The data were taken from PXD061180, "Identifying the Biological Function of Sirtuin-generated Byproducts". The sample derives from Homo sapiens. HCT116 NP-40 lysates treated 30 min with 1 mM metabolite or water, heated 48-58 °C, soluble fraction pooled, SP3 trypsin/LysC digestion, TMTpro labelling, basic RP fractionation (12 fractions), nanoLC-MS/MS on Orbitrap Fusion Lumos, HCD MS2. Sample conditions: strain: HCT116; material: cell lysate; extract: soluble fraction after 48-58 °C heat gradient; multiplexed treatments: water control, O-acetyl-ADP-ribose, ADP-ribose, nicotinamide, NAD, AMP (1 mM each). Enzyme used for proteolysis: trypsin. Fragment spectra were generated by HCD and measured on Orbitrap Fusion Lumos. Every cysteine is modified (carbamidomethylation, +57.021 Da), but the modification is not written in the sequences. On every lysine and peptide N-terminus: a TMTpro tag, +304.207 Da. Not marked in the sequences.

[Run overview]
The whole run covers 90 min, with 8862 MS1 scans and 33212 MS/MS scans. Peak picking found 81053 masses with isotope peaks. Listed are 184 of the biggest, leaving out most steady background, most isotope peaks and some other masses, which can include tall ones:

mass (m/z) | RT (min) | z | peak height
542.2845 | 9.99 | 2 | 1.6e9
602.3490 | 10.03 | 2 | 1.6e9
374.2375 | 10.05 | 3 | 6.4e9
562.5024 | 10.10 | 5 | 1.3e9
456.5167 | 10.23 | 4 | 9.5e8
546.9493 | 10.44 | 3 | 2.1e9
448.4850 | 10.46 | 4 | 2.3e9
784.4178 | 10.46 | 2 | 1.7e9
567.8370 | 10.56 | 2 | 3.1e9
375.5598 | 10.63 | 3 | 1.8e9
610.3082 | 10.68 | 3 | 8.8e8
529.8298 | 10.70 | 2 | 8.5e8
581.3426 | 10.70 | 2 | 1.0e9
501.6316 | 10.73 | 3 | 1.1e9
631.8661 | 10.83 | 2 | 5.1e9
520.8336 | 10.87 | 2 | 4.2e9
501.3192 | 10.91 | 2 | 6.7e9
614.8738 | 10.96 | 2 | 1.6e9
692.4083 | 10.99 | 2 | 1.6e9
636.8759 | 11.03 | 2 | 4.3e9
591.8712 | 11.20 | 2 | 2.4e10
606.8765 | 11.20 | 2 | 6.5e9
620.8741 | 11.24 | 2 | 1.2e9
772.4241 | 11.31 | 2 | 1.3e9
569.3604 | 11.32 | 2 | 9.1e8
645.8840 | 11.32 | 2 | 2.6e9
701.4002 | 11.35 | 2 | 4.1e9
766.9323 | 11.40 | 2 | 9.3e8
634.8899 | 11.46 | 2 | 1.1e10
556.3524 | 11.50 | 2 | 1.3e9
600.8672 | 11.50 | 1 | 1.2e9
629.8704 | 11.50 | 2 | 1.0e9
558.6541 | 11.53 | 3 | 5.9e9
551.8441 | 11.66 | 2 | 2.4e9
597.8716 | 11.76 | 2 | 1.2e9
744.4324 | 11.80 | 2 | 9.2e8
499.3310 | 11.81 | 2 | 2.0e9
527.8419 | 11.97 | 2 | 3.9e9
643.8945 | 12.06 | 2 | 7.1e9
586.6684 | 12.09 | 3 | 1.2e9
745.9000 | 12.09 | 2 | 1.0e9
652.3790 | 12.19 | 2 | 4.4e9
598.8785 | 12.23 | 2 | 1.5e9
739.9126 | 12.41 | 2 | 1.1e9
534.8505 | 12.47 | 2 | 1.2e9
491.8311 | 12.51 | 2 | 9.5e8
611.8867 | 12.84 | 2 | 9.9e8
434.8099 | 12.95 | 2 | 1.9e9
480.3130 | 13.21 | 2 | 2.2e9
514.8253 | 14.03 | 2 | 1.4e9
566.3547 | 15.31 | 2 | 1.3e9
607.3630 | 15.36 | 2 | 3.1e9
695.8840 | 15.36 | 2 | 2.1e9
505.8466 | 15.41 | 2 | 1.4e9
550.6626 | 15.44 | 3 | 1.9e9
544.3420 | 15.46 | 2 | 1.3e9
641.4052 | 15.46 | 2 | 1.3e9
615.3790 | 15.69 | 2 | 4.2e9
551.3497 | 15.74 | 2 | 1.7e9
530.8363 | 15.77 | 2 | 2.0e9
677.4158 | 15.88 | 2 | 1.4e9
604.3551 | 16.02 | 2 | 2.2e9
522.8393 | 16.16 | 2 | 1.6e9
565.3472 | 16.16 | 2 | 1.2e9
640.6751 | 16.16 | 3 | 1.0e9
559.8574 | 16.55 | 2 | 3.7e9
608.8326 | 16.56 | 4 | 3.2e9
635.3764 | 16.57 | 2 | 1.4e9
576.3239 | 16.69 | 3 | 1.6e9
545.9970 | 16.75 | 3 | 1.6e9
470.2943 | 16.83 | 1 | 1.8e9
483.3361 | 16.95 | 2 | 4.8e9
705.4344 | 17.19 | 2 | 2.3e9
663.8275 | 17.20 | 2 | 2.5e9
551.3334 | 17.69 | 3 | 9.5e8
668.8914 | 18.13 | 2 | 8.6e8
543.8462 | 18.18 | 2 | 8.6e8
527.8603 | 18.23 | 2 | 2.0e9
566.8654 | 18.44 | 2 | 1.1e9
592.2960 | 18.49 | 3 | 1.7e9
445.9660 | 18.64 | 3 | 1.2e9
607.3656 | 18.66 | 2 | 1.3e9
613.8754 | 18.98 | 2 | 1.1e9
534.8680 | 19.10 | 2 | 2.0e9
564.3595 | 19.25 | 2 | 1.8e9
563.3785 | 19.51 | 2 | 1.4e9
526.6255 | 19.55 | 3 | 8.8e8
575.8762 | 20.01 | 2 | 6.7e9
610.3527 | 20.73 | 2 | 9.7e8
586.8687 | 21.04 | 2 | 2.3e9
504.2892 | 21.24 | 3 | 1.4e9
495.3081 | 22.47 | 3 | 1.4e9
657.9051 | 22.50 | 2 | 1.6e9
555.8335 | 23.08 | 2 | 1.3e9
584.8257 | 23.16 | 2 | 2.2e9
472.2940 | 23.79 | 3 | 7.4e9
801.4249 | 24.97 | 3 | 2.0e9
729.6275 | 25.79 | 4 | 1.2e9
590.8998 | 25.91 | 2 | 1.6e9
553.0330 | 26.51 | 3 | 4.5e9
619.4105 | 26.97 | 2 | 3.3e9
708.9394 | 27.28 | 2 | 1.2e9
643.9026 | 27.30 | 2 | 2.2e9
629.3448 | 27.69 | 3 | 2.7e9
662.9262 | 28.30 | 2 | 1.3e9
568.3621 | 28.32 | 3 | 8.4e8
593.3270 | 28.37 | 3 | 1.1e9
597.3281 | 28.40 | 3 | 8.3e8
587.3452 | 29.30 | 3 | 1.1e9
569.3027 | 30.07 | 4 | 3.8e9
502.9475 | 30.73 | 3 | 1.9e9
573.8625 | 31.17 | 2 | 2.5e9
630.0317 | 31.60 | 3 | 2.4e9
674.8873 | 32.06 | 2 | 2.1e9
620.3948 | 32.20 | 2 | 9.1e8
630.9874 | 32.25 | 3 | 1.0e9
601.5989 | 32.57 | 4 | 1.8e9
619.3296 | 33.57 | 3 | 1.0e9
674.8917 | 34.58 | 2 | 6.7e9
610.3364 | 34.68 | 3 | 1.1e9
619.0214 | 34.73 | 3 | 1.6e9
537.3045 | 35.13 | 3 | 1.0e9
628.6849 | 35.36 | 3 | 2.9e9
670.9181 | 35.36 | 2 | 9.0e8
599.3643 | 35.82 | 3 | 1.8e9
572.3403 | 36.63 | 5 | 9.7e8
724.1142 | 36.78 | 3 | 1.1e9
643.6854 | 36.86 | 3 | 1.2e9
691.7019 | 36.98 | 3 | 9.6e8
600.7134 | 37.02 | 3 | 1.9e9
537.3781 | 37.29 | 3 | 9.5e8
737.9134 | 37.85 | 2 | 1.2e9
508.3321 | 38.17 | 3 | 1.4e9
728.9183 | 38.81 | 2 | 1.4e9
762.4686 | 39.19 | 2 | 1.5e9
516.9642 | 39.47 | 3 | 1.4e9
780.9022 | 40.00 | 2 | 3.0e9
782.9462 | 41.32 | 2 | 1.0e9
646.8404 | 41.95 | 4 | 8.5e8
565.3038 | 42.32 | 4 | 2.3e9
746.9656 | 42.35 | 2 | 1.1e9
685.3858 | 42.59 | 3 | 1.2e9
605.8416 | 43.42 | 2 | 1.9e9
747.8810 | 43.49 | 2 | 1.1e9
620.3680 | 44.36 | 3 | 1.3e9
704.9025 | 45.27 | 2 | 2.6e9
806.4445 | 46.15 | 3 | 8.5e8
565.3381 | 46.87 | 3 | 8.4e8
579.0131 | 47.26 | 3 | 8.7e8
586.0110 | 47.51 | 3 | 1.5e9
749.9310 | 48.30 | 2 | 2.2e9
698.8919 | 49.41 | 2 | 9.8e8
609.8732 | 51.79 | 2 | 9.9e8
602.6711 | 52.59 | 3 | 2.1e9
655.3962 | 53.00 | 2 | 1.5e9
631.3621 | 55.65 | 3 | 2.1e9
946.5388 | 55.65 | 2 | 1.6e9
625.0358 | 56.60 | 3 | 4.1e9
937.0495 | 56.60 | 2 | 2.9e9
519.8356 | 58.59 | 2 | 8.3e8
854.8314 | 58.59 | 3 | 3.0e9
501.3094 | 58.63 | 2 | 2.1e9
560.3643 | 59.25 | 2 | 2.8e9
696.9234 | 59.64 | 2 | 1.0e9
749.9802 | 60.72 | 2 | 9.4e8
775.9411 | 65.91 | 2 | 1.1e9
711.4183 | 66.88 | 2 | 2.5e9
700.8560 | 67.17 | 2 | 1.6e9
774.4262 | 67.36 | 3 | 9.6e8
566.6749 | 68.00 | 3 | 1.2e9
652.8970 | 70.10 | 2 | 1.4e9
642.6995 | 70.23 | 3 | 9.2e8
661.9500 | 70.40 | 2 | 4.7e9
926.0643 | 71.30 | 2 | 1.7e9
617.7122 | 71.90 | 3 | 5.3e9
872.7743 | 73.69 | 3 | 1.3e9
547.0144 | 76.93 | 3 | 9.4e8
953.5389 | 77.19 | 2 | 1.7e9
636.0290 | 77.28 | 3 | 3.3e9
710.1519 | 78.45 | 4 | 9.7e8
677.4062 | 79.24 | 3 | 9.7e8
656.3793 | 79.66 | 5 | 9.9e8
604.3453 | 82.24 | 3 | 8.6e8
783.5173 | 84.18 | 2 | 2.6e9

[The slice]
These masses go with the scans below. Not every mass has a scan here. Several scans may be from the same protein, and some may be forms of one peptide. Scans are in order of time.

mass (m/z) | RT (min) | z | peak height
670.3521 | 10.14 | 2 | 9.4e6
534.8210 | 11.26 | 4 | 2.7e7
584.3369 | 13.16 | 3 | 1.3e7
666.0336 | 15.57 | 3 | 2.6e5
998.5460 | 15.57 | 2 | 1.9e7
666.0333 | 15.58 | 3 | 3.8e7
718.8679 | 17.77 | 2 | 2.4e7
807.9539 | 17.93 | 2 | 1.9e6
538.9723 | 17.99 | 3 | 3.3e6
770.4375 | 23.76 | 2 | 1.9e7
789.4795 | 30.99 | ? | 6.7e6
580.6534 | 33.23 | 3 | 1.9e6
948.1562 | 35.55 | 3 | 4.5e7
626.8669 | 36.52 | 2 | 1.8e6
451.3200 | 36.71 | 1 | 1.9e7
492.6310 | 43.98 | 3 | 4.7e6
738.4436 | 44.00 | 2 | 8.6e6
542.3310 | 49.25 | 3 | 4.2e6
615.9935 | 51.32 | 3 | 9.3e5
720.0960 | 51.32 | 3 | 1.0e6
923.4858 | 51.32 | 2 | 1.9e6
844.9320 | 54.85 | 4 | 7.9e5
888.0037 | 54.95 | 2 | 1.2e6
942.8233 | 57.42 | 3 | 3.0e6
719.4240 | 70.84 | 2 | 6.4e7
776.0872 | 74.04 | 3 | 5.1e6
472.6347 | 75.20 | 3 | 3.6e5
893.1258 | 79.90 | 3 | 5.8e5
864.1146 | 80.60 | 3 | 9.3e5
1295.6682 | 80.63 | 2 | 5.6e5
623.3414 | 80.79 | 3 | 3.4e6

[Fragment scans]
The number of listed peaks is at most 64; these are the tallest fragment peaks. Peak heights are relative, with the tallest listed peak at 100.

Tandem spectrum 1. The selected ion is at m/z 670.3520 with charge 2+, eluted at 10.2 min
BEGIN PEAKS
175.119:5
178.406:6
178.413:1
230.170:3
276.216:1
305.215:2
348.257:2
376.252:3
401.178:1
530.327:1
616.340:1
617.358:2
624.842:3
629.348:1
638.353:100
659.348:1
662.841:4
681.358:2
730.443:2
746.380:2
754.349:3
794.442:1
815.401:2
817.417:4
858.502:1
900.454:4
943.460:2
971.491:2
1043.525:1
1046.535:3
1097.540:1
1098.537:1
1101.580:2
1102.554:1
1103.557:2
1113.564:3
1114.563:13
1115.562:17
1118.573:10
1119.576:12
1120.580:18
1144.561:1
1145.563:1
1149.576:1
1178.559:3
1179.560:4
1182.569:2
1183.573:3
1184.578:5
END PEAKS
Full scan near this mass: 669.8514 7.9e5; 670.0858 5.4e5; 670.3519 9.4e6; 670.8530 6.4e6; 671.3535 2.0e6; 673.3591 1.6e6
Ions assigned: 175.119 y1, 305.215 cleaved tag, 348.257 a1, 376.252 b1, 401.178 y3-NH3, 530.327 b3-CH4SO, 617.358 b4-CH4SO, 638.353 parent-CH4SO 2+, 659.348 y5, 681.358 b4, 730.443 b5-CH4SO, 746.380 y6, 794.442 b5, 817.417 y7, 858.502 b6-CH4SO, 900.454 y8-CH4SO
Assignment: AM[Oxidation]ASLQNER [fairly high, 90%]
Source protein: Golgin subfamily B member 1 (GOLGB1, Q14789)

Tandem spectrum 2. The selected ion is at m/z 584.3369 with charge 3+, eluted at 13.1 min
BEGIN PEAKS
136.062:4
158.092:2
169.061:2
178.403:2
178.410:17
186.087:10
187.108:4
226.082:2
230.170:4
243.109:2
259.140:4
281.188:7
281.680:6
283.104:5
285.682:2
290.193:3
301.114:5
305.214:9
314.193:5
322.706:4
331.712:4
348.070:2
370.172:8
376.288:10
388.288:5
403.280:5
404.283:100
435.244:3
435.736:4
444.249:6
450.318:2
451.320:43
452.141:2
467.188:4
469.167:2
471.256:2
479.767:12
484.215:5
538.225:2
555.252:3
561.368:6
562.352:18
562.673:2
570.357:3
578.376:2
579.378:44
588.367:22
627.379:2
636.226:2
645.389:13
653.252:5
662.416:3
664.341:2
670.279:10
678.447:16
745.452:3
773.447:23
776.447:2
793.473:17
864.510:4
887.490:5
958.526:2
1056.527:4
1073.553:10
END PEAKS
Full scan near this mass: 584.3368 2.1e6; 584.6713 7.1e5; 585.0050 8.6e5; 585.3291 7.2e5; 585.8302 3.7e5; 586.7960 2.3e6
Ions assigned: 158.092 int(GQ-CO), 186.087 int(GQ), 243.109 int(QN), 281.680 y2-NH3 2+, 290.193 y2 2+, 301.114 int(NAD), 305.214 cleaved tag, 370.172 int(PSGQ), 376.288 a1, 404.283 b1, 451.320 y1, 484.215 int(PSGQN), 555.252 int(PSGQNA), 561.368 y2-H2O, 562.352 y2-NH3, 570.357 b3-H2O, 579.378 y2, 588.367 b3, 627.379 b4-H2O, 645.389 b4, 678.447 y3, 745.452 a5, 773.447 b5, 776.447 y4-NH3, 793.473 y4, 864.510 y5, 887.490 b6, 958.526 b7, 1056.527 b8-NH3, 1073.553 b8
Assignment: VPSGQNADVQK [high, 99%]
Source protein: N-alpha-acetyltransferase 50 (NAA50, Q9GZZ1)

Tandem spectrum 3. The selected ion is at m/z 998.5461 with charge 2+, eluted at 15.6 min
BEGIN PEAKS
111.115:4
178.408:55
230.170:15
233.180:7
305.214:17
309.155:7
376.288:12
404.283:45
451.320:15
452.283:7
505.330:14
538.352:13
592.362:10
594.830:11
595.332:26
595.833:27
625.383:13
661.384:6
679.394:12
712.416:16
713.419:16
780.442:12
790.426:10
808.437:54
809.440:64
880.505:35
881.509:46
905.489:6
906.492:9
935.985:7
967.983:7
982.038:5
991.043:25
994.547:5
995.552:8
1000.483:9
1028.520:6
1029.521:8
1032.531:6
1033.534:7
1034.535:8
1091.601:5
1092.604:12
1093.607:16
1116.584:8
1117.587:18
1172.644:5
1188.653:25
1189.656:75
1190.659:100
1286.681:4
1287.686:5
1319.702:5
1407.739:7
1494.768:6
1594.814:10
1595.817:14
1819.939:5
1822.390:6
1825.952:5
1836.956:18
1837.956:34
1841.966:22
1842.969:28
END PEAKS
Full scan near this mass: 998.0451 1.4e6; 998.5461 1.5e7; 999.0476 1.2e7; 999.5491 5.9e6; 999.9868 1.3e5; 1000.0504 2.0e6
Ions assigned: 305.214 cleaved tag, 309.155 int(PPN), 376.288 a1, 404.283 b1, 451.320 y1, 505.330 b2, 538.352 y2, 592.362 b3, 594.830 y9 2+, 625.383 y3, 661.384 b4-H2O, 679.394 b4, 712.416 y4, 780.442 a5, 790.426 b5-H2O, 808.437 b5, 880.505 y6, 905.489 b6, 994.547 y7, 1091.601 y8, 1116.584 b8, 1188.653 y9
Assignment: VTSSEPPNPASSSK [high, 99%]
Source protein: UBX domain-containing protein 4 (UBXN4, Q92575)

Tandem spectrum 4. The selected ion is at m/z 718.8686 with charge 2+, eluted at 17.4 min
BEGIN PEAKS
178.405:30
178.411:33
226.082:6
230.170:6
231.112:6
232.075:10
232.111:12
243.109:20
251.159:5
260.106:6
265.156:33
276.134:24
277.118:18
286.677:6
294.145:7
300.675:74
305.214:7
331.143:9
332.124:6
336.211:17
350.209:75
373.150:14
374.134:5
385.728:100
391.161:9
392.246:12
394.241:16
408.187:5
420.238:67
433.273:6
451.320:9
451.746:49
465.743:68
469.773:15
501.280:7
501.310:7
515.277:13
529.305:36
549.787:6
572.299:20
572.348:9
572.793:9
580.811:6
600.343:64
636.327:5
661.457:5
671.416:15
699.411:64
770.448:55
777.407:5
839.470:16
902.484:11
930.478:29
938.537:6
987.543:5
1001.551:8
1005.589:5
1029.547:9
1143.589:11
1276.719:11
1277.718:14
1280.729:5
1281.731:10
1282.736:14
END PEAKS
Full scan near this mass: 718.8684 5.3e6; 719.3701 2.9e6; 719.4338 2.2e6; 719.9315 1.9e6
Ions assigned: 232.075 int(AC), 232.111 int(CV-CO), 243.109 int(NQ), 260.106 int(CV), 276.134 y2-H2O, 277.118 y2-NH3, 294.145 y2, 305.214 cleaved tag, 331.143 int(VAC), 385.728 b5 2+, 391.161 y3-NH3, 392.246 b1, 408.187 y3, 465.743 b6 2+, 501.310 a2, 515.277 b7 2+, 529.305 b2, 572.299 b8 2+, 572.348 a3, 600.343 b3, 636.327 b9 2+, 671.416 a4, 699.411 b4, 770.448 b5, 902.484 a6, 930.478 b6, 1001.551 a7, 1029.547 b7, 1143.589 b8
Assignment: SHAVACVNQF [high, 99%]
Source protein: Transportin-1 (TNPO1, Q92973)

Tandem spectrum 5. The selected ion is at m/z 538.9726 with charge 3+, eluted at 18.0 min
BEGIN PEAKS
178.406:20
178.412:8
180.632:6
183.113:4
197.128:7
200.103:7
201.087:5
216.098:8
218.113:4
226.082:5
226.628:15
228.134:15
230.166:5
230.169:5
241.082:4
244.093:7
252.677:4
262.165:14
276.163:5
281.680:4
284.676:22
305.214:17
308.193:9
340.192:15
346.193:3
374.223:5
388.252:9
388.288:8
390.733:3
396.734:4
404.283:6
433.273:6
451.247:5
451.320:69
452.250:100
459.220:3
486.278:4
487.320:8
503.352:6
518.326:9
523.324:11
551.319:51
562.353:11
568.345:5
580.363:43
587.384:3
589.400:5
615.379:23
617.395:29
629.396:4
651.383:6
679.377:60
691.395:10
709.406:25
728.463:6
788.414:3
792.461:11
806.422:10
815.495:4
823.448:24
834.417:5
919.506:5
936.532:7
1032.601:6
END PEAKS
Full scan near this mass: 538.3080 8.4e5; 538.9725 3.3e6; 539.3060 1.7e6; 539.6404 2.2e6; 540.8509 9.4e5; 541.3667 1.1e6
Ions assigned: 216.098 int(NE-CO), 226.082 int(NE-H2O), 228.134 int(VQ), 244.093 int(NE), 281.680 y2-H2O 2+, 305.214 cleaved tag, 451.320 y1, 452.250 b1, 487.320 b2-CH4SO, 523.324 a2, 551.319 b2, 562.353 y2-H2O, 580.363 y2, 615.379 b3-CH4SO, 651.383 a3, 679.377 b3, 691.395 y3-H2O, 709.406 y3, 728.463 b4-CH4SO, 792.461 b4, 806.422 y4-NH3, 823.448 y4, 919.506 y5-NH3, 936.532 y5
Assignment: M[Oxidation]VQLNEEK [high, 99%]
Source protein: Golgin subfamily B member 1 (GOLGB1, Q14789)

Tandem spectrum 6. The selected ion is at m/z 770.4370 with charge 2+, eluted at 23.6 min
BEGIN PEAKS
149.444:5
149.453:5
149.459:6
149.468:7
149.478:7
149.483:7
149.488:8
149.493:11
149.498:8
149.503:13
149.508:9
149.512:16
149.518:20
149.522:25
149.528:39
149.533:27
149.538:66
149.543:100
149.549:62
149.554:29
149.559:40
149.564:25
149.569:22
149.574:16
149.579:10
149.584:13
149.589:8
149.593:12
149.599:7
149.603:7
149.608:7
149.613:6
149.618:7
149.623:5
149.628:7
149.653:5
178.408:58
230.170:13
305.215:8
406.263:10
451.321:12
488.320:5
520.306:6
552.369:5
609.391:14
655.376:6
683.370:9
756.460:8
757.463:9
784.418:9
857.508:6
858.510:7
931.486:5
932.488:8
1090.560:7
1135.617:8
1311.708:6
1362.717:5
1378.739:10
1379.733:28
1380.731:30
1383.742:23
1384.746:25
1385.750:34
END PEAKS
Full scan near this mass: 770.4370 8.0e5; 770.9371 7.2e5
Ions assigned: 305.215 cleaved tag, 406.263 b1, 451.321 y1, 520.306 b2, 552.369 y2, 609.391 y3, 655.376 a3, 683.370 b3, 756.460 y4, 784.418 b4, 857.508 y5, 931.486 b5
Assignment: TNYTFGTK [fairly high, 90%]
Source protein: Cleavage and polyadenylation specificity factor subunit 5 (NUDT21, O43809)

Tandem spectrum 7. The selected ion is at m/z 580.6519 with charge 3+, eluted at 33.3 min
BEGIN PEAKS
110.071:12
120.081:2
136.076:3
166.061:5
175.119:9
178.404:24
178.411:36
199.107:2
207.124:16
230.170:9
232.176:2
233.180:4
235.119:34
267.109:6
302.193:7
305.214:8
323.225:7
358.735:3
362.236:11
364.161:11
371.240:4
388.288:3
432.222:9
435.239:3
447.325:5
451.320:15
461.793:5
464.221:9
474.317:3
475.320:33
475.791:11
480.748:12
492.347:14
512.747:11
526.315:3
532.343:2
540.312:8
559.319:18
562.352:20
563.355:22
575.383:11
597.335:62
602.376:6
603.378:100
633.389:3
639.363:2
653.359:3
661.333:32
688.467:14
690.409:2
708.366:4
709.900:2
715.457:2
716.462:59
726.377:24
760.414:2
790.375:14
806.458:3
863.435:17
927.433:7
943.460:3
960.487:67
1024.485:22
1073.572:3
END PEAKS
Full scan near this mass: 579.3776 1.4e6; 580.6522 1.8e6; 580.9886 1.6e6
Ions assigned: 110.071 imm(H), 175.119 y1, 207.124 int(PH-CO), 235.119 int(PH), 267.109 int(HE), 305.214 cleaved tag, 362.236 b1, 364.161 int(PHE), 371.240 y3-CH4SO, 432.222 y7-CH4SO 2+, 435.239 y3, 447.325 a2, 464.221 y7 2+, 475.320 b2, 475.791 b6 2+, 480.748 y8-CH4SO 2+, 512.747 y8 2+, 540.312 b7 2+, 559.319 parent-CH4SO 3+, 575.383 a3, 597.335 y5-CH4SO, 603.378 b3, 653.359 b9 2+, 661.333 y5, 688.467 a4, 709.900 b10 2+, 716.462 b4, 726.377 y6-CH4SO, 790.375 y6, 863.435 y7-CH4SO, 927.433 y7, 960.487 y8-CH4SO, 1024.485 y8, 1073.572 y9-CH4SO
Assignment: GLQIPHEPELM[Oxidation]R [high, 99%]
Source protein: TNFAIP3-interacting protein 2 (TNIP2, Q8NFZ5)

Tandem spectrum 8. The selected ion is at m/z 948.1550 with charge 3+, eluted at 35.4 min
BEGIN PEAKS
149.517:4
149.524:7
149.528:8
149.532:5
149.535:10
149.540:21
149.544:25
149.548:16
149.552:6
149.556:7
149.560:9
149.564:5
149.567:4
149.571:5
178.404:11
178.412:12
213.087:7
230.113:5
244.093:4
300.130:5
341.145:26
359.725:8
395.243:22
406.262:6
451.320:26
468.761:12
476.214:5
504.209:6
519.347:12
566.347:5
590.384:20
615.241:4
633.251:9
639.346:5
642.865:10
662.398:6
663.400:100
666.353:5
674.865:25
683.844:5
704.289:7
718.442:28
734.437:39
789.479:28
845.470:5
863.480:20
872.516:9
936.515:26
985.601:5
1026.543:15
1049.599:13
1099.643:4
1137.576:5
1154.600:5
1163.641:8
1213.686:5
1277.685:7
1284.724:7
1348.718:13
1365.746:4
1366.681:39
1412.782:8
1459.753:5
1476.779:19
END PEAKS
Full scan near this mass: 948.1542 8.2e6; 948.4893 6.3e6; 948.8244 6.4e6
Ions assigned: 213.087 int(PD), 244.093 int(DQ), 300.130 int(NNA), 341.145 int(QPD), 406.262 b1, 451.320 y1, 504.209 int(PDQY), 519.347 b2, 566.347 y2, 590.384 b3, 633.251 int(PDQYE), 663.400 y3, 683.844 y9 2+, 704.289 int(PDQYEA), 718.442 b4, 734.437 y4, 789.479 b5, 845.470 y5-H2O, 863.480 y5, 872.516 b6-CH4SO, 936.515 b6, 985.601 b7-CH4SO, 1026.543 y6, 1049.599 b7, 1099.643 b8-CH4SO, 1137.576 y7-NH3, 1154.600 y7, 1163.641 b8, 1213.686 b9-CH4SO, 1277.685 b9, 1284.724 b10-CH4SO, 1348.718 b10, 1366.681 y9, 1412.782 b11-CH4SO, 1459.753 b11-NH3, 1476.779 b11
Assignment: TLAQAM[Oxidation]LNNAQPDQYEAPDK [high, 99%]
Source protein: Transportin-1 (TNPO1, Q92973)

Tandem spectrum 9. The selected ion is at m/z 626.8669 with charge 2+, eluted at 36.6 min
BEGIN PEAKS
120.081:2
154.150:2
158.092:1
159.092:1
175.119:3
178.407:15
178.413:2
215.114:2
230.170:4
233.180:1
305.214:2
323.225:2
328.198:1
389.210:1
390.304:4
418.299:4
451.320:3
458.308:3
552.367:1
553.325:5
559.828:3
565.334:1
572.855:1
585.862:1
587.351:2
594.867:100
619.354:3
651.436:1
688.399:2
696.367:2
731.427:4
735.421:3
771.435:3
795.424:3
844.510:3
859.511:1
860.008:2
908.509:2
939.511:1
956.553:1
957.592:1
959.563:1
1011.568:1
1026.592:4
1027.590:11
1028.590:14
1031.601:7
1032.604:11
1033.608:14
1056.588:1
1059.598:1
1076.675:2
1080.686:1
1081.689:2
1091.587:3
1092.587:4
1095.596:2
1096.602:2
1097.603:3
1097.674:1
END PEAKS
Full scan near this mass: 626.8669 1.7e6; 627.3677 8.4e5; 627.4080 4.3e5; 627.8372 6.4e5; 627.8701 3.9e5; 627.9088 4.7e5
Ions assigned: 158.092 y1-NH3, 175.119 y1, 215.114 y2-NH3, 305.214 cleaved tag, 328.198 y3-NH3, 390.304 a1, 418.299 b1, 458.308 y4, 565.334 b2, 587.351 y5, 594.867 parent-CH4SO 2+, 688.399 y6, 731.427 b4-CH4SO, 771.435 y7-CH4SO, 795.424 b4, 844.510 b5-CH4SO, 908.509 b5, 957.592 b6-CH4SO
Assignment: LM[Oxidation]TEILGR [fairly high, 90%]
Source protein: Cleavage and polyadenylation specificity factor subunit 5 (NUDT21, O43809)

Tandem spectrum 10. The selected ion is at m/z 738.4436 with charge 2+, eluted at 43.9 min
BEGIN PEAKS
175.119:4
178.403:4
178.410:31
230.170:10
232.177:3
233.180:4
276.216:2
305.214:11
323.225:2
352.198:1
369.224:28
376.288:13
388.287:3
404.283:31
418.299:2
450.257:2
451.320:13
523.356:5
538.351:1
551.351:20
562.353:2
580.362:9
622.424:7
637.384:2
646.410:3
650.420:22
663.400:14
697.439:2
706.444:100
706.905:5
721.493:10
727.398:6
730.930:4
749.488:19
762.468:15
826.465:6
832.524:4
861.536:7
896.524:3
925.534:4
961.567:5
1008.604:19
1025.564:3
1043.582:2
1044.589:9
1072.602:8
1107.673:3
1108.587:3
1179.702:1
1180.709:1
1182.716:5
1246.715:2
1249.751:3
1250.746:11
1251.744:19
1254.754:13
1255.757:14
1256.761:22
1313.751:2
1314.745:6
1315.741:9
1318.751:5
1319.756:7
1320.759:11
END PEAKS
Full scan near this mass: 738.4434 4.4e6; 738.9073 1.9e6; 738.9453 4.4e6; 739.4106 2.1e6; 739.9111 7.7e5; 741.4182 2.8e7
Ions assigned: 305.214 cleaved tag, 376.288 a1, 404.283 b1, 451.320 y1, 523.356 a2, 551.351 b2, 562.353 y2-H2O, 580.362 y2, 622.424 a3, 650.420 b3, 663.400 y3-CH4SO, 706.444 parent-CH4SO 2+, 721.493 a4, 727.398 y3, 749.488 b4, 762.468 y4-CH4SO, 826.465 y4, 832.524 b5-CH4SO, 861.536 y5-CH4SO, 896.524 b5, 925.534 y5, 961.567 b6-CH4SO, 1008.604 y6-CH4SO, 1025.564 b6, 1072.602 y6
Assignment: VFVVM[Oxidation]EK [high, 99%]
Source protein: Serine/threonine-protein kinase D1 (PRKD1, Q15139) (or a close relative)

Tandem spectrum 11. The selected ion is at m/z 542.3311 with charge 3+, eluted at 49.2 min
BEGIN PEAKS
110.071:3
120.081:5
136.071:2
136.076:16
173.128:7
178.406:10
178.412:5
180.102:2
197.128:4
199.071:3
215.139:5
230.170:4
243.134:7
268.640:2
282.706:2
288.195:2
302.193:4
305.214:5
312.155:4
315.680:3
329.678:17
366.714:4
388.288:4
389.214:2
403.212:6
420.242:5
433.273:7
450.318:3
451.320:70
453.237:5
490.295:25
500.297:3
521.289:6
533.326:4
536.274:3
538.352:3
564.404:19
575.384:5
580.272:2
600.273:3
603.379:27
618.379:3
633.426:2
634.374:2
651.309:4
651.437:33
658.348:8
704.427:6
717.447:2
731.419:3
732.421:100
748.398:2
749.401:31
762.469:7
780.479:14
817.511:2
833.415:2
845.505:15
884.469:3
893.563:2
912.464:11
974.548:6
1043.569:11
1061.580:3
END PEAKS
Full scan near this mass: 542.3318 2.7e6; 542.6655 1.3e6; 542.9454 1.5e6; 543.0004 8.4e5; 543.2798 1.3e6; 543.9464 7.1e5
Ions assigned: 215.139 int(LE-CO), 243.134 int(LE), 282.706 y2 2+, 305.214 cleaved tag, 433.273 b1, 451.320 y1, 490.295 b2, 564.404 y2, 575.384 a3, 603.379 b3, 633.426 y3-H2O, 651.437 y3, 704.427 a4, 732.421 b4, 762.469 y4-H2O, 780.479 y4, 817.511 a5, 845.505 b5, 893.563 y5, 974.548 b6, 1043.569 b7-H2O, 1061.580 b7
Assignment: QGLEIESLK [high, 99%]
Source protein: Golgin subfamily B member 1 (GOLGB1, Q14789)

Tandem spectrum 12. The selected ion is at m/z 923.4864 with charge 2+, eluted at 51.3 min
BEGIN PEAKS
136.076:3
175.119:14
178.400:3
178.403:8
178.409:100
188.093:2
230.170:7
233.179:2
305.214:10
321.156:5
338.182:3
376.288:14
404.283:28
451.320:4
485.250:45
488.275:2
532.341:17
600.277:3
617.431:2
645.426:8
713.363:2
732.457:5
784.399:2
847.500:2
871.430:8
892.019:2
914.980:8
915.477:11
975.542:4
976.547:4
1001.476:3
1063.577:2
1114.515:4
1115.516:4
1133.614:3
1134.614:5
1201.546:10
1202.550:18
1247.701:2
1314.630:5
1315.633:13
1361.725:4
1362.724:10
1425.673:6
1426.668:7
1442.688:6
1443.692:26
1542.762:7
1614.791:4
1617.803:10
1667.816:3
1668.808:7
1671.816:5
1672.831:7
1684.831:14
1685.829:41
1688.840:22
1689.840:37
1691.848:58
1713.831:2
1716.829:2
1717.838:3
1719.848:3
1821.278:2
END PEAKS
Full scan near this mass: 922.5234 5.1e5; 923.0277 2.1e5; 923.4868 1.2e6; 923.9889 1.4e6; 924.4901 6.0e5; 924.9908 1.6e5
Ions assigned: 136.076 imm(Y), 175.119 y1, 305.214 cleaved tag, 321.156 y2-NH3, 338.182 y2, 376.288 a1, 404.283 b1, 485.250 y3, 532.341 b2, 600.277 y4, 617.431 a3, 645.426 b3, 713.363 y5, 732.457 b4, 784.399 y6, 871.430 y7, 914.980 parent-NH3 2+, 915.477 parent-NH3 2+ 13C, 975.542 b6, 976.547 b6 13C, 1114.515 y9, 1115.516 y9 13C, 1133.614 b8, 1201.546 y10, 1314.630 y11, 1361.725 b10, 1425.673 y12-NH3, 1426.668 y12-NH3 13C, 1442.688 y12
Assignment: VQISNESAIDFYR [high, 99%]
Source protein: N-alpha-acetyltransferase 50 (NAA50, Q9GZZ1)

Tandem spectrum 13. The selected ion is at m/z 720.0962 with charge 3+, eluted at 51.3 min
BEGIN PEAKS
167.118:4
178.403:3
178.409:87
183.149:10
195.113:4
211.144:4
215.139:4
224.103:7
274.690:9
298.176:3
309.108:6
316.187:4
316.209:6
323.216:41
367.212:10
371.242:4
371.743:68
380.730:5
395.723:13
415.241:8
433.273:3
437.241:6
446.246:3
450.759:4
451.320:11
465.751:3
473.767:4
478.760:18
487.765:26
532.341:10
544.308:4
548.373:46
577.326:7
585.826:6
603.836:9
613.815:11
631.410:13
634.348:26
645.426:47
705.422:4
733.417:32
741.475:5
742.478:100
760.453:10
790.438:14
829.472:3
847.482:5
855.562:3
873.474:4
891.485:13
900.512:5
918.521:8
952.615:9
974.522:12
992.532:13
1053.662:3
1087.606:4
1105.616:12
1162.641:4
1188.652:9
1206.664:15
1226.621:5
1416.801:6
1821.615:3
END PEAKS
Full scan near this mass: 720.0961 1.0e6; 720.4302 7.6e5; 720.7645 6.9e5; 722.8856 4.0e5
Ions assigned: 167.118 int(PP-CO), 183.149 int(PL-CO), 195.113 int(PP), 211.144 int(PL), 215.139 int(TL), 274.690 y2 2+, 298.176 int(TTL-H2O), 316.187 int(TTL), 323.216 y3 2+, 371.743 y4 2+, 451.320 y1, 548.373 y2, 577.326 b4, 634.348 b5, 645.426 y3, 705.422 a6, 733.417 b6, 742.478 y4, 790.438 b7, 855.562 y5, 873.474 b8-H2O, 891.485 b8, 952.615 y6, 974.522 b9-H2O, 992.532 b9, 1053.662 y7, 1087.606 b10-H2O, 1105.616 b10, 1188.652 b11-H2O, 1206.664 b11, 1416.801 b13
Assignment: GSGAGVGTTLTPLPPPK [high, 99%]
Source protein: INO80 complex subunit E (INO80E, Q8NBZ0)

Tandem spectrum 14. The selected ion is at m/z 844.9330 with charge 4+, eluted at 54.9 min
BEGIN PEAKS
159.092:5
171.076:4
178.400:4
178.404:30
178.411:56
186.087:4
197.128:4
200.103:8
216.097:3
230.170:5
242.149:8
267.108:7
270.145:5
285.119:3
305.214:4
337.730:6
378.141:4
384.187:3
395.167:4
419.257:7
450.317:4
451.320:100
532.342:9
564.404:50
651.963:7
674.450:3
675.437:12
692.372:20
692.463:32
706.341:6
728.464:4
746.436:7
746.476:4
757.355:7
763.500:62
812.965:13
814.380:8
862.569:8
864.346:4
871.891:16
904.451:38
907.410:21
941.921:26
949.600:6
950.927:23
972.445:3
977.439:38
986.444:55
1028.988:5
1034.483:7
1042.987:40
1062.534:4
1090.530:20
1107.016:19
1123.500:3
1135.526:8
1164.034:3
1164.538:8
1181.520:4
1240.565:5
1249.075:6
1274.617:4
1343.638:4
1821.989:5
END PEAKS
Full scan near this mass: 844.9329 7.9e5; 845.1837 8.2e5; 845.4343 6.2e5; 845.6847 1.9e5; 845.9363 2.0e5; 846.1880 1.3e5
Ions assigned: 159.092 imm(W), 186.087 int(QG), 200.103 int(AQ), 216.097 int(GGT), 242.149 int(LQ), 305.214 cleaved tag, 419.257 b1, 451.320 y1, 532.342 b2, 564.404 y2, 674.450 y3-H2O, 675.437 y3-NH3, 692.372 b3, 692.463 y3, 706.341 b9 2+, 746.476 y4-NH3, 763.500 y4, 814.380 b11 2+, 862.569 y5, 871.891 b12 2+, 904.451 b5, 907.410 b13 2+, 941.921 b14-H2O 2+, 949.600 y6, 950.927 b14 2+, 977.439 b15-H2O 2+, 986.444 b15 2+, 1034.483 b16-NH3 2+, 1042.987 b16 2+, 1062.534 a6, 1090.530 b6, 1107.016 b17 2+, 1135.526 b18 2+, 1164.034 b19 2+, 1164.538 b19 2+ 13C, 1249.075 b21-H2O 2+, 1274.617 b8
Assignment: NLCPDWPSHSEDASALQGGTSVAQIK [high, 99%]
Source protein: Golgin subfamily B member 1 (GOLGB1, Q14789)

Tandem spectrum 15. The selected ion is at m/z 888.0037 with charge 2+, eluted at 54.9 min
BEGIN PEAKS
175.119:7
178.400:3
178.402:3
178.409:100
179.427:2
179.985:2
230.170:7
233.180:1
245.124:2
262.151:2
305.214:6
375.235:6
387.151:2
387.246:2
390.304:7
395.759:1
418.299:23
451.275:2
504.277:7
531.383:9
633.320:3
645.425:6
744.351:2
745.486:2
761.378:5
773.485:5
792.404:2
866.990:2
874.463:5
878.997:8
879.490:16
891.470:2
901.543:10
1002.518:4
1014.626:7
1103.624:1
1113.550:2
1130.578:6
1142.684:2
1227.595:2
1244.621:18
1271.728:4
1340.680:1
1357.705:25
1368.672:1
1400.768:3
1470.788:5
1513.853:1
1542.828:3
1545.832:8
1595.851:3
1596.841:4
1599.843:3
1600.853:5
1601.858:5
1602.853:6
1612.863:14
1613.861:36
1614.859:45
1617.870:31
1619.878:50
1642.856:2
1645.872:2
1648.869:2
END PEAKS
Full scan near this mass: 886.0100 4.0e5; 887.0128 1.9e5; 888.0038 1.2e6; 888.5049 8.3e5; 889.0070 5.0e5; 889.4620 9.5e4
Ions assigned: 175.119 y1, 245.124 y2-NH3, 262.151 y2, 305.214 cleaved tag, 375.235 y3, 387.151 int(QEE), 390.304 a1, 418.299 b1, 504.277 y4, 531.383 b2, 633.320 y5, 645.425 b3, 744.351 y6-NH3, 745.486 a4, 761.378 y6, 773.485 b4, 874.463 y7, 878.997 parent-H2O 2+, 879.490 parent-NH3 2+, 901.543 b5, 1002.518 y8, 1014.626 b6, 1113.550 y9-NH3, 1130.578 y9, 1142.684 b7, 1227.595 y10-NH3, 1244.621 y10, 1271.728 b8, 1340.680 y11-NH3, 1357.705 y11, 1400.768 b9, 1513.853 b10
Assignment: LLNQQIQEELSR [high, 99%]
Source protein: Golgin subfamily B member 1 (GOLGB1, Q14789)

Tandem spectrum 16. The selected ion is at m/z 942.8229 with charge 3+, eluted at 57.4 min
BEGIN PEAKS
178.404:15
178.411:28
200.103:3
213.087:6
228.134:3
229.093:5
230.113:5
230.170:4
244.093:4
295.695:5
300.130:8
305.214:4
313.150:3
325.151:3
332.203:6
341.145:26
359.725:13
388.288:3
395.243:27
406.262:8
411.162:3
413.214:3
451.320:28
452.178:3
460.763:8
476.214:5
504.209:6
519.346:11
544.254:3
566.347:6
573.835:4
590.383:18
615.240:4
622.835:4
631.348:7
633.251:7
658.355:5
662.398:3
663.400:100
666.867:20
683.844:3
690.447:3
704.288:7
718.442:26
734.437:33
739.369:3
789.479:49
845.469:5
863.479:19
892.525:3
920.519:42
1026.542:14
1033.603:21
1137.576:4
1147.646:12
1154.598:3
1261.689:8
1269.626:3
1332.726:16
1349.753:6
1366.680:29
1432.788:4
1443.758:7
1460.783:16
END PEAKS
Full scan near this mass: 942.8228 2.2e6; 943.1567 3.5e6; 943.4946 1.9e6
Compared with scan 8, the neutral mass is about 16.00 Da lighter. The peaks in common include scan 8's y2, y3, y4, y5, y6, y7, y9 and y9 2+. Moved by the same mass: scan 8's b6 to 920.519, b7 to 1033.603, b8 to 1147.646, b9 to 1261.689, b10 to 1332.726.
Ions assigned: 200.103 int(AQ), 213.087 int(PD), 228.134 int(LN), 229.093 int(NN), 244.093 int(DQ), 300.130 int(NNA), 305.214 cleaved tag, 332.203 y3 2+, 341.145 int(QPD), 406.262 b1, 413.214 int(LNNA), 451.320 y1, 504.209 int(PDQY), 519.346 b2, 566.347 y2, 590.383 b3, 633.251 int(PDQYE), 663.400 y3, 683.844 y9 2+, 690.447 a4, 704.288 int(PDQYEA), 718.442 b4, 734.437 y4, 789.479 b5, 845.469 y5-H2O, 863.479 y5, 892.525 a6, 920.519 b6, 1026.542 y6, 1033.603 b7, 1137.576 y7-NH3, 1147.646 b8, 1154.598 y7, 1261.689 b9, 1269.626 y8, 1332.726 b10, 1366.680 y9, 1432.788 a11, 1443.758 b11-NH3, 1460.783 b11
Assignment: TLAQAMLNNAQPDQYEAPDK [high, 99%]
Source protein: Transportin-1 (TNPO1, Q92973)

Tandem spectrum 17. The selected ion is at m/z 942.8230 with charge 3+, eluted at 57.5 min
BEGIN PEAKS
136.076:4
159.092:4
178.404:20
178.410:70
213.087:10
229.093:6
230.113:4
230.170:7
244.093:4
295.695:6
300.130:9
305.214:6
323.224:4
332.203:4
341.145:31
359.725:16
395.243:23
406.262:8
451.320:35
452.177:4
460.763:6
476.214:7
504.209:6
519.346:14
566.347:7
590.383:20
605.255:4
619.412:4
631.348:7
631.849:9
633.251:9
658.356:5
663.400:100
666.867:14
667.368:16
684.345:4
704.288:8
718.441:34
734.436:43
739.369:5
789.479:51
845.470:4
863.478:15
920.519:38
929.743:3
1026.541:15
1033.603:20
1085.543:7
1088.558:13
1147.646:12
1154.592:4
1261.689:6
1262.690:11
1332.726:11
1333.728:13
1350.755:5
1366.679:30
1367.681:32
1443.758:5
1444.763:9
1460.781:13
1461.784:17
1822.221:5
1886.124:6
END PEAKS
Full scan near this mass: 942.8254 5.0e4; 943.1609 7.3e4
The same precursor as scan 16 and at about the same time. Shared peaks include that scan's y2, y3, y3 2+, y4, y5, y6, y7 and y9.
Ions assigned: 136.076 imm(Y), 213.087 int(PD), 229.093 int(NN), 244.093 int(DQ), 300.130 int(NNA), 305.214 cleaved tag, 332.203 y3 2+, 341.145 int(QPD), 406.262 b1, 451.320 y1, 504.209 int(PDQY), 519.346 b2, 566.347 y2, 590.383 b3, 633.251 int(PDQYE), 663.400 y3, 704.288 int(PDQYEA), 718.441 b4, 734.436 y4, 789.479 b5, 845.470 y5-H2O, 863.478 y5, 920.519 b6, 1026.541 y6, 1033.603 b7, 1147.646 b8, 1154.592 y7, 1261.689 b9, 1332.726 b10, 1333.728 b10 13C, 1366.679 y9, 1367.681 y9 13C, 1443.758 b11-NH3, 1460.781 b11, 1461.784 b11 13C
Assignment: TLAQAMLNNAQPDQYEAPDK [high, 99%]
Source protein: Transportin-1 (TNPO1, Q92973)

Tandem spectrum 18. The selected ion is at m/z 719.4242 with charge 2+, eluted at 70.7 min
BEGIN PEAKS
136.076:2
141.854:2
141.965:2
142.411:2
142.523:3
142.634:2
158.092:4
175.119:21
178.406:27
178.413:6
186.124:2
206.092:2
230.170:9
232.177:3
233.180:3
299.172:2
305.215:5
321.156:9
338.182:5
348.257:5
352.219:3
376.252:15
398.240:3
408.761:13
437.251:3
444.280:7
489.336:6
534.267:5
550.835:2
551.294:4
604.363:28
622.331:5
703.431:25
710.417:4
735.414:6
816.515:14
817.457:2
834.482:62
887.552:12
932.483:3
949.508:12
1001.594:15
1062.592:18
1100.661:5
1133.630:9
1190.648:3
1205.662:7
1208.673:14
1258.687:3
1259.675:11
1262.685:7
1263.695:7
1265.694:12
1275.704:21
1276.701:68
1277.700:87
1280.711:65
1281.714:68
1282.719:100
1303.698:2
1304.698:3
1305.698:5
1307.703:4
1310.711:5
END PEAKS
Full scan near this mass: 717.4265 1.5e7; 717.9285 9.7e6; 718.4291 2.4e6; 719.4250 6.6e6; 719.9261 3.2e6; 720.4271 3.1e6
Ions assigned: 136.076 imm(Y), 158.092 y1-NH3, 175.119 y1, 299.172 int(LAN), 305.215 cleaved tag, 321.156 y2-NH3, 338.182 y2, 348.257 a1, 376.252 b1, 398.240 int(VLAN), 437.251 y3, 489.336 b2, 534.267 y4-NH3, 551.294 y4, 604.363 b3, 622.331 y5, 703.431 b4, 710.417 parent-H2O 2+, 735.414 y6, 816.515 b5, 817.457 y7-NH3, 834.482 y7, 887.552 b6, 932.483 y8-NH3, 949.508 y8, 1001.594 b7, 1062.592 y9, 1100.661 b8
Assignment: ALDVLANVYR [high, 99%]
Source protein: Transportin-1 (TNPO1, Q92973)

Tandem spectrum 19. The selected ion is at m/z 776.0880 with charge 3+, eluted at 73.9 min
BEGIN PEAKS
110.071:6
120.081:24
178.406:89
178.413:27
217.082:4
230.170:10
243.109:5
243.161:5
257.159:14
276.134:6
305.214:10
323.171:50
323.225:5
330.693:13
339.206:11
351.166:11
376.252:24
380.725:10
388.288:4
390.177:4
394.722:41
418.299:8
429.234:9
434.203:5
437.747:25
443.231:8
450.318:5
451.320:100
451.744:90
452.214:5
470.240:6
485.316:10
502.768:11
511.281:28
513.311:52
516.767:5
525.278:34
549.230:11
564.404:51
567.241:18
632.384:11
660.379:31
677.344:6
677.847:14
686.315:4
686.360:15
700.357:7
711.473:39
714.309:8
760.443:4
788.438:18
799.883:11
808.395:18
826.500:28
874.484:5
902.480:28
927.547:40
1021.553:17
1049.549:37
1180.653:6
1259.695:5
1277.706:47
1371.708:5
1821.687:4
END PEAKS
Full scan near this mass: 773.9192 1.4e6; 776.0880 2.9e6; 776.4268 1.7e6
Ions assigned: 110.071 imm(H), 120.081 imm(F), 217.082 int(TD), 243.109 int(QN), 257.159 b2 2+, 276.134 int(FQ), 305.214 cleaved tag, 330.693 b3 2+, 351.166 int(PN[Ammonia-loss]GV), 376.252 b1, 390.177 int(FQN), 394.722 b4 2+, 443.231 b5-NH3 2+, 451.320 y1, 451.744 b5 2+, 452.214 int(PN[Ammonia-loss]GVT), 485.316 a2, 513.311 b2, 516.767 b6-NH3 2+, 525.278 b6 2+, 564.404 y2, 567.241 int(PN[Ammonia-loss]GVTD), 632.384 a3, 660.379 b3, 700.357 b10 2+, 711.473 y3, 760.443 a4, 788.438 b4, 799.883 b12-NH3 2+, 808.395 b12 2+, 826.500 y4, 874.484 a5, 902.480 b5, 927.547 y5, 1021.553 a6, 1049.549 b6, 1180.653 y8, 1259.695 y9-H2O, 1277.706 y9
Assignment: AHFQNFPN[Ammonia-loss]GVTDFIK [medium, 70%]
Source protein: Transportin-1 (TNPO1, Q92973), if the peptide is right

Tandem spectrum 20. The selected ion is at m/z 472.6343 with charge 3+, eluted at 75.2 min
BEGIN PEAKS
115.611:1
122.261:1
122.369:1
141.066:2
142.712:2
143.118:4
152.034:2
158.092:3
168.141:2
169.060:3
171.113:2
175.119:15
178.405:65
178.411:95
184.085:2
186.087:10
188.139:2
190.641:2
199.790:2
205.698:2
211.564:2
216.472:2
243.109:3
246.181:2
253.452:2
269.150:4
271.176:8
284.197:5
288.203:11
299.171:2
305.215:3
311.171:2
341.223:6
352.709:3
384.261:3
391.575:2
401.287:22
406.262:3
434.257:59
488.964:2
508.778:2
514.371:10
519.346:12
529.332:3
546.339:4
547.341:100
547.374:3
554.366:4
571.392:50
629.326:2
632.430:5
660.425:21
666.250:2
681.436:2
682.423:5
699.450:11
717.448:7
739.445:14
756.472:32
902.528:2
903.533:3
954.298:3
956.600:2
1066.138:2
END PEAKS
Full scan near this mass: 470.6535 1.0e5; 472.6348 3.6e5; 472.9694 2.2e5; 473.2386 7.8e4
Ions assigned: 143.118 int(LG-CO), 158.092 y1-NH3, 171.113 int(LG), 175.119 y1, 186.087 int(GQ), 243.109 int(GQG), 271.176 y2-NH3, 284.197 int(LLG), 288.203 y2, 299.171 int(LGQ), 305.215 cleaved tag, 384.261 y3-NH3, 401.287 y3, 406.262 a1, 434.257 b1, 514.371 y4, 519.346 a2, 529.332 b2-H2O, 547.341 b2, 554.366 y5-NH3, 571.392 y5, 632.430 a3, 660.425 b3, 682.423 y6-NH3, 699.450 y6, 717.448 b4, 739.445 y7-NH3, 756.472 y7, 902.528 b6, 903.533 b6 13C
Assignment: ELLGQGLLLR [high, 99%]
Source protein: Eukaryotic translation initiation factor 3 subunit C-like protein (EIF3CL, B5ME19) (or a close relative)

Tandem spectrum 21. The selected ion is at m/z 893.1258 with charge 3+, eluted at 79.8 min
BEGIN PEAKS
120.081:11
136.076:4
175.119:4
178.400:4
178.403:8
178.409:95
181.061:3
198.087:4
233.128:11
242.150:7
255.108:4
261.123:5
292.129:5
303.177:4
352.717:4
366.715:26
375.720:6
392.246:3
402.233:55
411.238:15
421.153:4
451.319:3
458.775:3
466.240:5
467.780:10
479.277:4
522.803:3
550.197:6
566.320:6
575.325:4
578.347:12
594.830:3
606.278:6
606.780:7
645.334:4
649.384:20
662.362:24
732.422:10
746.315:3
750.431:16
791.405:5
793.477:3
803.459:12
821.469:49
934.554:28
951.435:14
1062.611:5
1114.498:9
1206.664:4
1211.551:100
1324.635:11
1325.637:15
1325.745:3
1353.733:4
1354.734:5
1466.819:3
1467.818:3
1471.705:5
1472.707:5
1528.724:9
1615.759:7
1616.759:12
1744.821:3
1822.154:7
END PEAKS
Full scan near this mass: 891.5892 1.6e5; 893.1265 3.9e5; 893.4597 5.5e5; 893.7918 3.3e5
Ions assigned: 120.081 imm(F), 136.076 imm(Y), 175.119 y1, 233.128 int(PY-CO), 242.150 int(LQ), 261.123 int(PY), 292.129 int(YQ), 303.177 y2, 392.246 b1, 421.153 int(PYC), 466.240 y3, 479.277 b2, 550.197 int(PYCE), 578.347 b3, 606.278 y9 2+, 606.780 y9 2+ 13C, 645.334 y5-NH3, 649.384 b4, 662.362 y5, 732.422 b5-H2O, 746.315 int(PYCEPV), 750.431 b5, 791.405 y6, 793.477 a6, 803.459 b6-H2O, 821.469 b6, 934.554 b7, 951.435 y7, 1062.611 b8, 1114.498 y8, 1206.664 b10, 1211.551 y9, 1324.635 y10, 1325.637 y10 13C, 1325.745 a11, 1353.733 b11, 1354.734 b11 13C, 1466.819 b12, 1467.818 b12 13C, 1471.705 y11, 1472.707 y11 13C, 1528.724 y12, 1615.759 y13, 1616.759 y13 13C
Assignment: SSVATALQSGFLPYCEPVYQR [high, 99%]
Source protein: Transportin-1 (TNPO1, Q92973) (or a close relative)

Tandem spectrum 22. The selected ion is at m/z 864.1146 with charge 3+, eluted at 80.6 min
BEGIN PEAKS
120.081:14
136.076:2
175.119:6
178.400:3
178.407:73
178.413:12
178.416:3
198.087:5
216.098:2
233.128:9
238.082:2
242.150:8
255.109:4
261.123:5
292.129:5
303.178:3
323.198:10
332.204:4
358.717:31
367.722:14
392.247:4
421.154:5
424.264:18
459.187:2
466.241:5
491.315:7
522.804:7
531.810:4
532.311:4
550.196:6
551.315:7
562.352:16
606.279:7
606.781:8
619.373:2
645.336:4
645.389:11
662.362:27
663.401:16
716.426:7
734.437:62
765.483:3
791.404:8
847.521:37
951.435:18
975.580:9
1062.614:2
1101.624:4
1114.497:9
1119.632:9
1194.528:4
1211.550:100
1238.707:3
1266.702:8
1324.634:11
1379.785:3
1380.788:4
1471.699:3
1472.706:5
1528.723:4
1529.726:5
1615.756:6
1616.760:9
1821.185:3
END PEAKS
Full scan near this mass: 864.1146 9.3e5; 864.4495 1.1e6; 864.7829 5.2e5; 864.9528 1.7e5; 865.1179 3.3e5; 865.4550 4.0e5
Against scan 21, the neutral mass is about 87.03 Da lighter. Recurring here: that scan's y7, y8, y9, y9 2+, y10, y11, y12 and y13. Shifted by that mass: that scan's b3 to 491.315 (b2 here), b4 to 562.352 (b3 here), b5 to 663.401 (b4 here), b6 to 734.437 (b5 here), b7 to 847.521 (b6 here).
Ions assigned: 120.081 imm(F), 136.076 imm(Y), 175.119 y1, 198.087 int(QS-H2O), 216.098 int(QS), 233.128 int(PY-CO), 242.150 int(LQ), 261.123 int(PY), 292.129 int(YQ), 303.178 y2, 392.247 b1, 421.154 int(PYC), 466.241 y3, 491.315 b2, 550.196 int(PYCE), 562.352 b3, 606.279 y9 2+, 606.781 y9 2+ 13C, 645.336 y5-NH3, 645.389 b4-H2O, 662.362 y5, 663.401 b4, 716.426 b5-H2O, 734.437 b5, 791.404 y6, 847.521 b6, 951.435 y7, 975.580 b7, 1062.614 b8, 1101.624 b9-H2O, 1114.497 y8, 1119.632 b9, 1194.528 y9-NH3, 1211.550 y9, 1238.707 a10, 1266.702 b10, 1324.634 y10, 1379.785 b11, 1380.788 b11 13C, 1471.699 y11, 1472.706 y11 13C, 1528.723 y12, 1529.726 y12 13C, 1615.756 y13, 1616.760 y13 13C
Assignment: SVATALQSGFLPYCEPVYQR [high, 99%]
Source protein: Transportin-1 (TNPO1, Q92973) (or a close relative)

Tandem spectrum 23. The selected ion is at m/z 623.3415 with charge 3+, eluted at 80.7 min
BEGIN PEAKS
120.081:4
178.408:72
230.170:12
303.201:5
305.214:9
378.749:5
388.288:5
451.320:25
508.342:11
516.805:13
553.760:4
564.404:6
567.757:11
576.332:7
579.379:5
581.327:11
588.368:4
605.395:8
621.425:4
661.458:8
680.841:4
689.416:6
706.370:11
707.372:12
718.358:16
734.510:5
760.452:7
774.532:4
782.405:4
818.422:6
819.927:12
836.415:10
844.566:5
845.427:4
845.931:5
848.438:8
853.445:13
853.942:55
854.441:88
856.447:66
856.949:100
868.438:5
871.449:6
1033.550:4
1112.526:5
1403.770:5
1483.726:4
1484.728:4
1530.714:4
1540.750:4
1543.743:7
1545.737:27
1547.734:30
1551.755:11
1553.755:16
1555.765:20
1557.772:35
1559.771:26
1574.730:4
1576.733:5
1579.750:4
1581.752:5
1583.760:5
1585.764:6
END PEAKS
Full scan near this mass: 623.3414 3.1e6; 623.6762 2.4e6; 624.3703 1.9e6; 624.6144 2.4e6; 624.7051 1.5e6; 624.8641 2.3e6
Ions assigned: 120.081 imm(F), 305.214 cleaved tag, 451.320 y1, 508.342 y2, 516.805 y6 2+, 581.327 y7 2+, 621.425 y3, 707.372 b3, 734.510 y4, 836.415 b4, 1403.770 y9
Assignment: CLEEFELLGK, carrying a sodium ion in place of a proton (+21.982 Da) at an undetermined site [low, 40%]
Source protein: Eukaryotic translation initiation factor 3 subunit C-like protein (EIF3CL, B5ME19) (or a close relative), if the peptide is right

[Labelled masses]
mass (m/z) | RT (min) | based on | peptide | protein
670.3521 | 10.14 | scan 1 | AM[Oxidation]ASLQNER | GOLGB1
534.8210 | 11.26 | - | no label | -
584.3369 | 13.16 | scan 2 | VPSGQNADVQK | NAA50
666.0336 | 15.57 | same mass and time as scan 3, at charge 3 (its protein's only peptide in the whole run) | VTSSEPPNPASSSK | UBXN4 (rests on one peptide)
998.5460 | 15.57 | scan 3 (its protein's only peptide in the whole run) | VTSSEPPNPASSSK | UBXN4 (rests on one peptide)
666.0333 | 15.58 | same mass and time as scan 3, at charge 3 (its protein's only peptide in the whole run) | VTSSEPPNPASSSK | UBXN4 (rests on one peptide)
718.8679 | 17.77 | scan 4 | SHAVACVNQF | TNPO1
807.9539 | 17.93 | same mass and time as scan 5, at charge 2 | M[Oxidation]VQLNEEK | GOLGB1
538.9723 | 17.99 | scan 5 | M[Oxidation]VQLNEEK | GOLGB1
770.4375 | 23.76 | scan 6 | TNYTFGTK | NUDT21
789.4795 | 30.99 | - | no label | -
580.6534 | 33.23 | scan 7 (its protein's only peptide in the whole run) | GLQIPHEPELM[Oxidation]R | TNIP2 (rests on one peptide)
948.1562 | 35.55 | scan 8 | TLAQAM[Oxidation]LNNAQPDQYEAPDK | TNPO1
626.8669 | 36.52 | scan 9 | LM[Oxidation]TEILGR | NUDT21
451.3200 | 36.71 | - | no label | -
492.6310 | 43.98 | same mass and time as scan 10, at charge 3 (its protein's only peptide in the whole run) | VFVVM[Oxidation]EK | PRKD1 (or a close relative) (rests on one peptide)
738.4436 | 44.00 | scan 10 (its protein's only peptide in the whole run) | VFVVM[Oxidation]EK | PRKD1 (or a close relative) (rests on one peptide)
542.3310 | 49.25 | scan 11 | QGLEIESLK | GOLGB1
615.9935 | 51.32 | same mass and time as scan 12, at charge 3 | VQISNESAIDFYR | NAA50
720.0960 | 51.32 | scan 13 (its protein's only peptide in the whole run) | GSGAGVGTTLTPLPPPK | INO80E (rests on one peptide)
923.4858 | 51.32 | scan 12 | VQISNESAIDFYR | NAA50
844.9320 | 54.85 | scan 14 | NLCPDWPSHSEDASALQGGTSVAQIK | GOLGB1
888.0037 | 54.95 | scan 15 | LLNQQIQEELSR | GOLGB1
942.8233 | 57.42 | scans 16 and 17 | TLAQAMLNNAQPDQYEAPDK | TNPO1
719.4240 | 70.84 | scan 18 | ALDVLANVYR | TNPO1
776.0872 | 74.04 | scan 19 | AHFQNFPN[Ammonia-loss]GVTDFIK (uncertain) | TNPO1, if the peptide is right
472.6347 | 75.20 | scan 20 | ELLGQGLLLR | EIF3CL (or a close relative)
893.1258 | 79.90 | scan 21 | SSVATALQSGFLPYCEPVYQR | TNPO1 (or a close relative)
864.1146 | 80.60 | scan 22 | SVATALQSGFLPYCEPVYQR | TNPO1 (or a close relative)
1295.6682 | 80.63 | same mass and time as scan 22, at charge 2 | SVATALQSGFLPYCEPVYQR | TNPO1 (or a close relative)
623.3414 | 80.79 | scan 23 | CLEEFELLGK + a sodium ion in place of a proton (+21.982 Da) (site open) (only a guess) | EIF3CL (or a close relative), if the peptide is right

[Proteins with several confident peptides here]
- Scans 1, 5, 11, 14 and 15: 5 peptides of Golgin subfamily B member 1 (GOLGB1, Q14789). These scans cover residues 914-921, 1283-1308, 1349-1357, 1896-1907 and 2837-2845 of its 3259 residues.
- Scans 2 and 12: 2 peptides of N-alpha-acetyltransferase 50 (NAA50, Q9GZZ1). These scans cover residues 113-125 and 156-166 of its 169 residues.
- Scans 4, 8, 16, 17, 18, 21 and 22: 5 peptides of Transportin-1 (TNPO1, Q92973). These scans cover residues 200-209, 390-399, 599-619 and 627-646 of its 898 residues. 2 of the peptides could also come from a close relative. Scan 19 may belong here too.
- Scans 6 and 9: 2 peptides of Cleavage and polyadenylation specificity factor subunit 5 (NUDT21, O43809). These scans cover residues 43-50 and 124-131 of its 227 residues.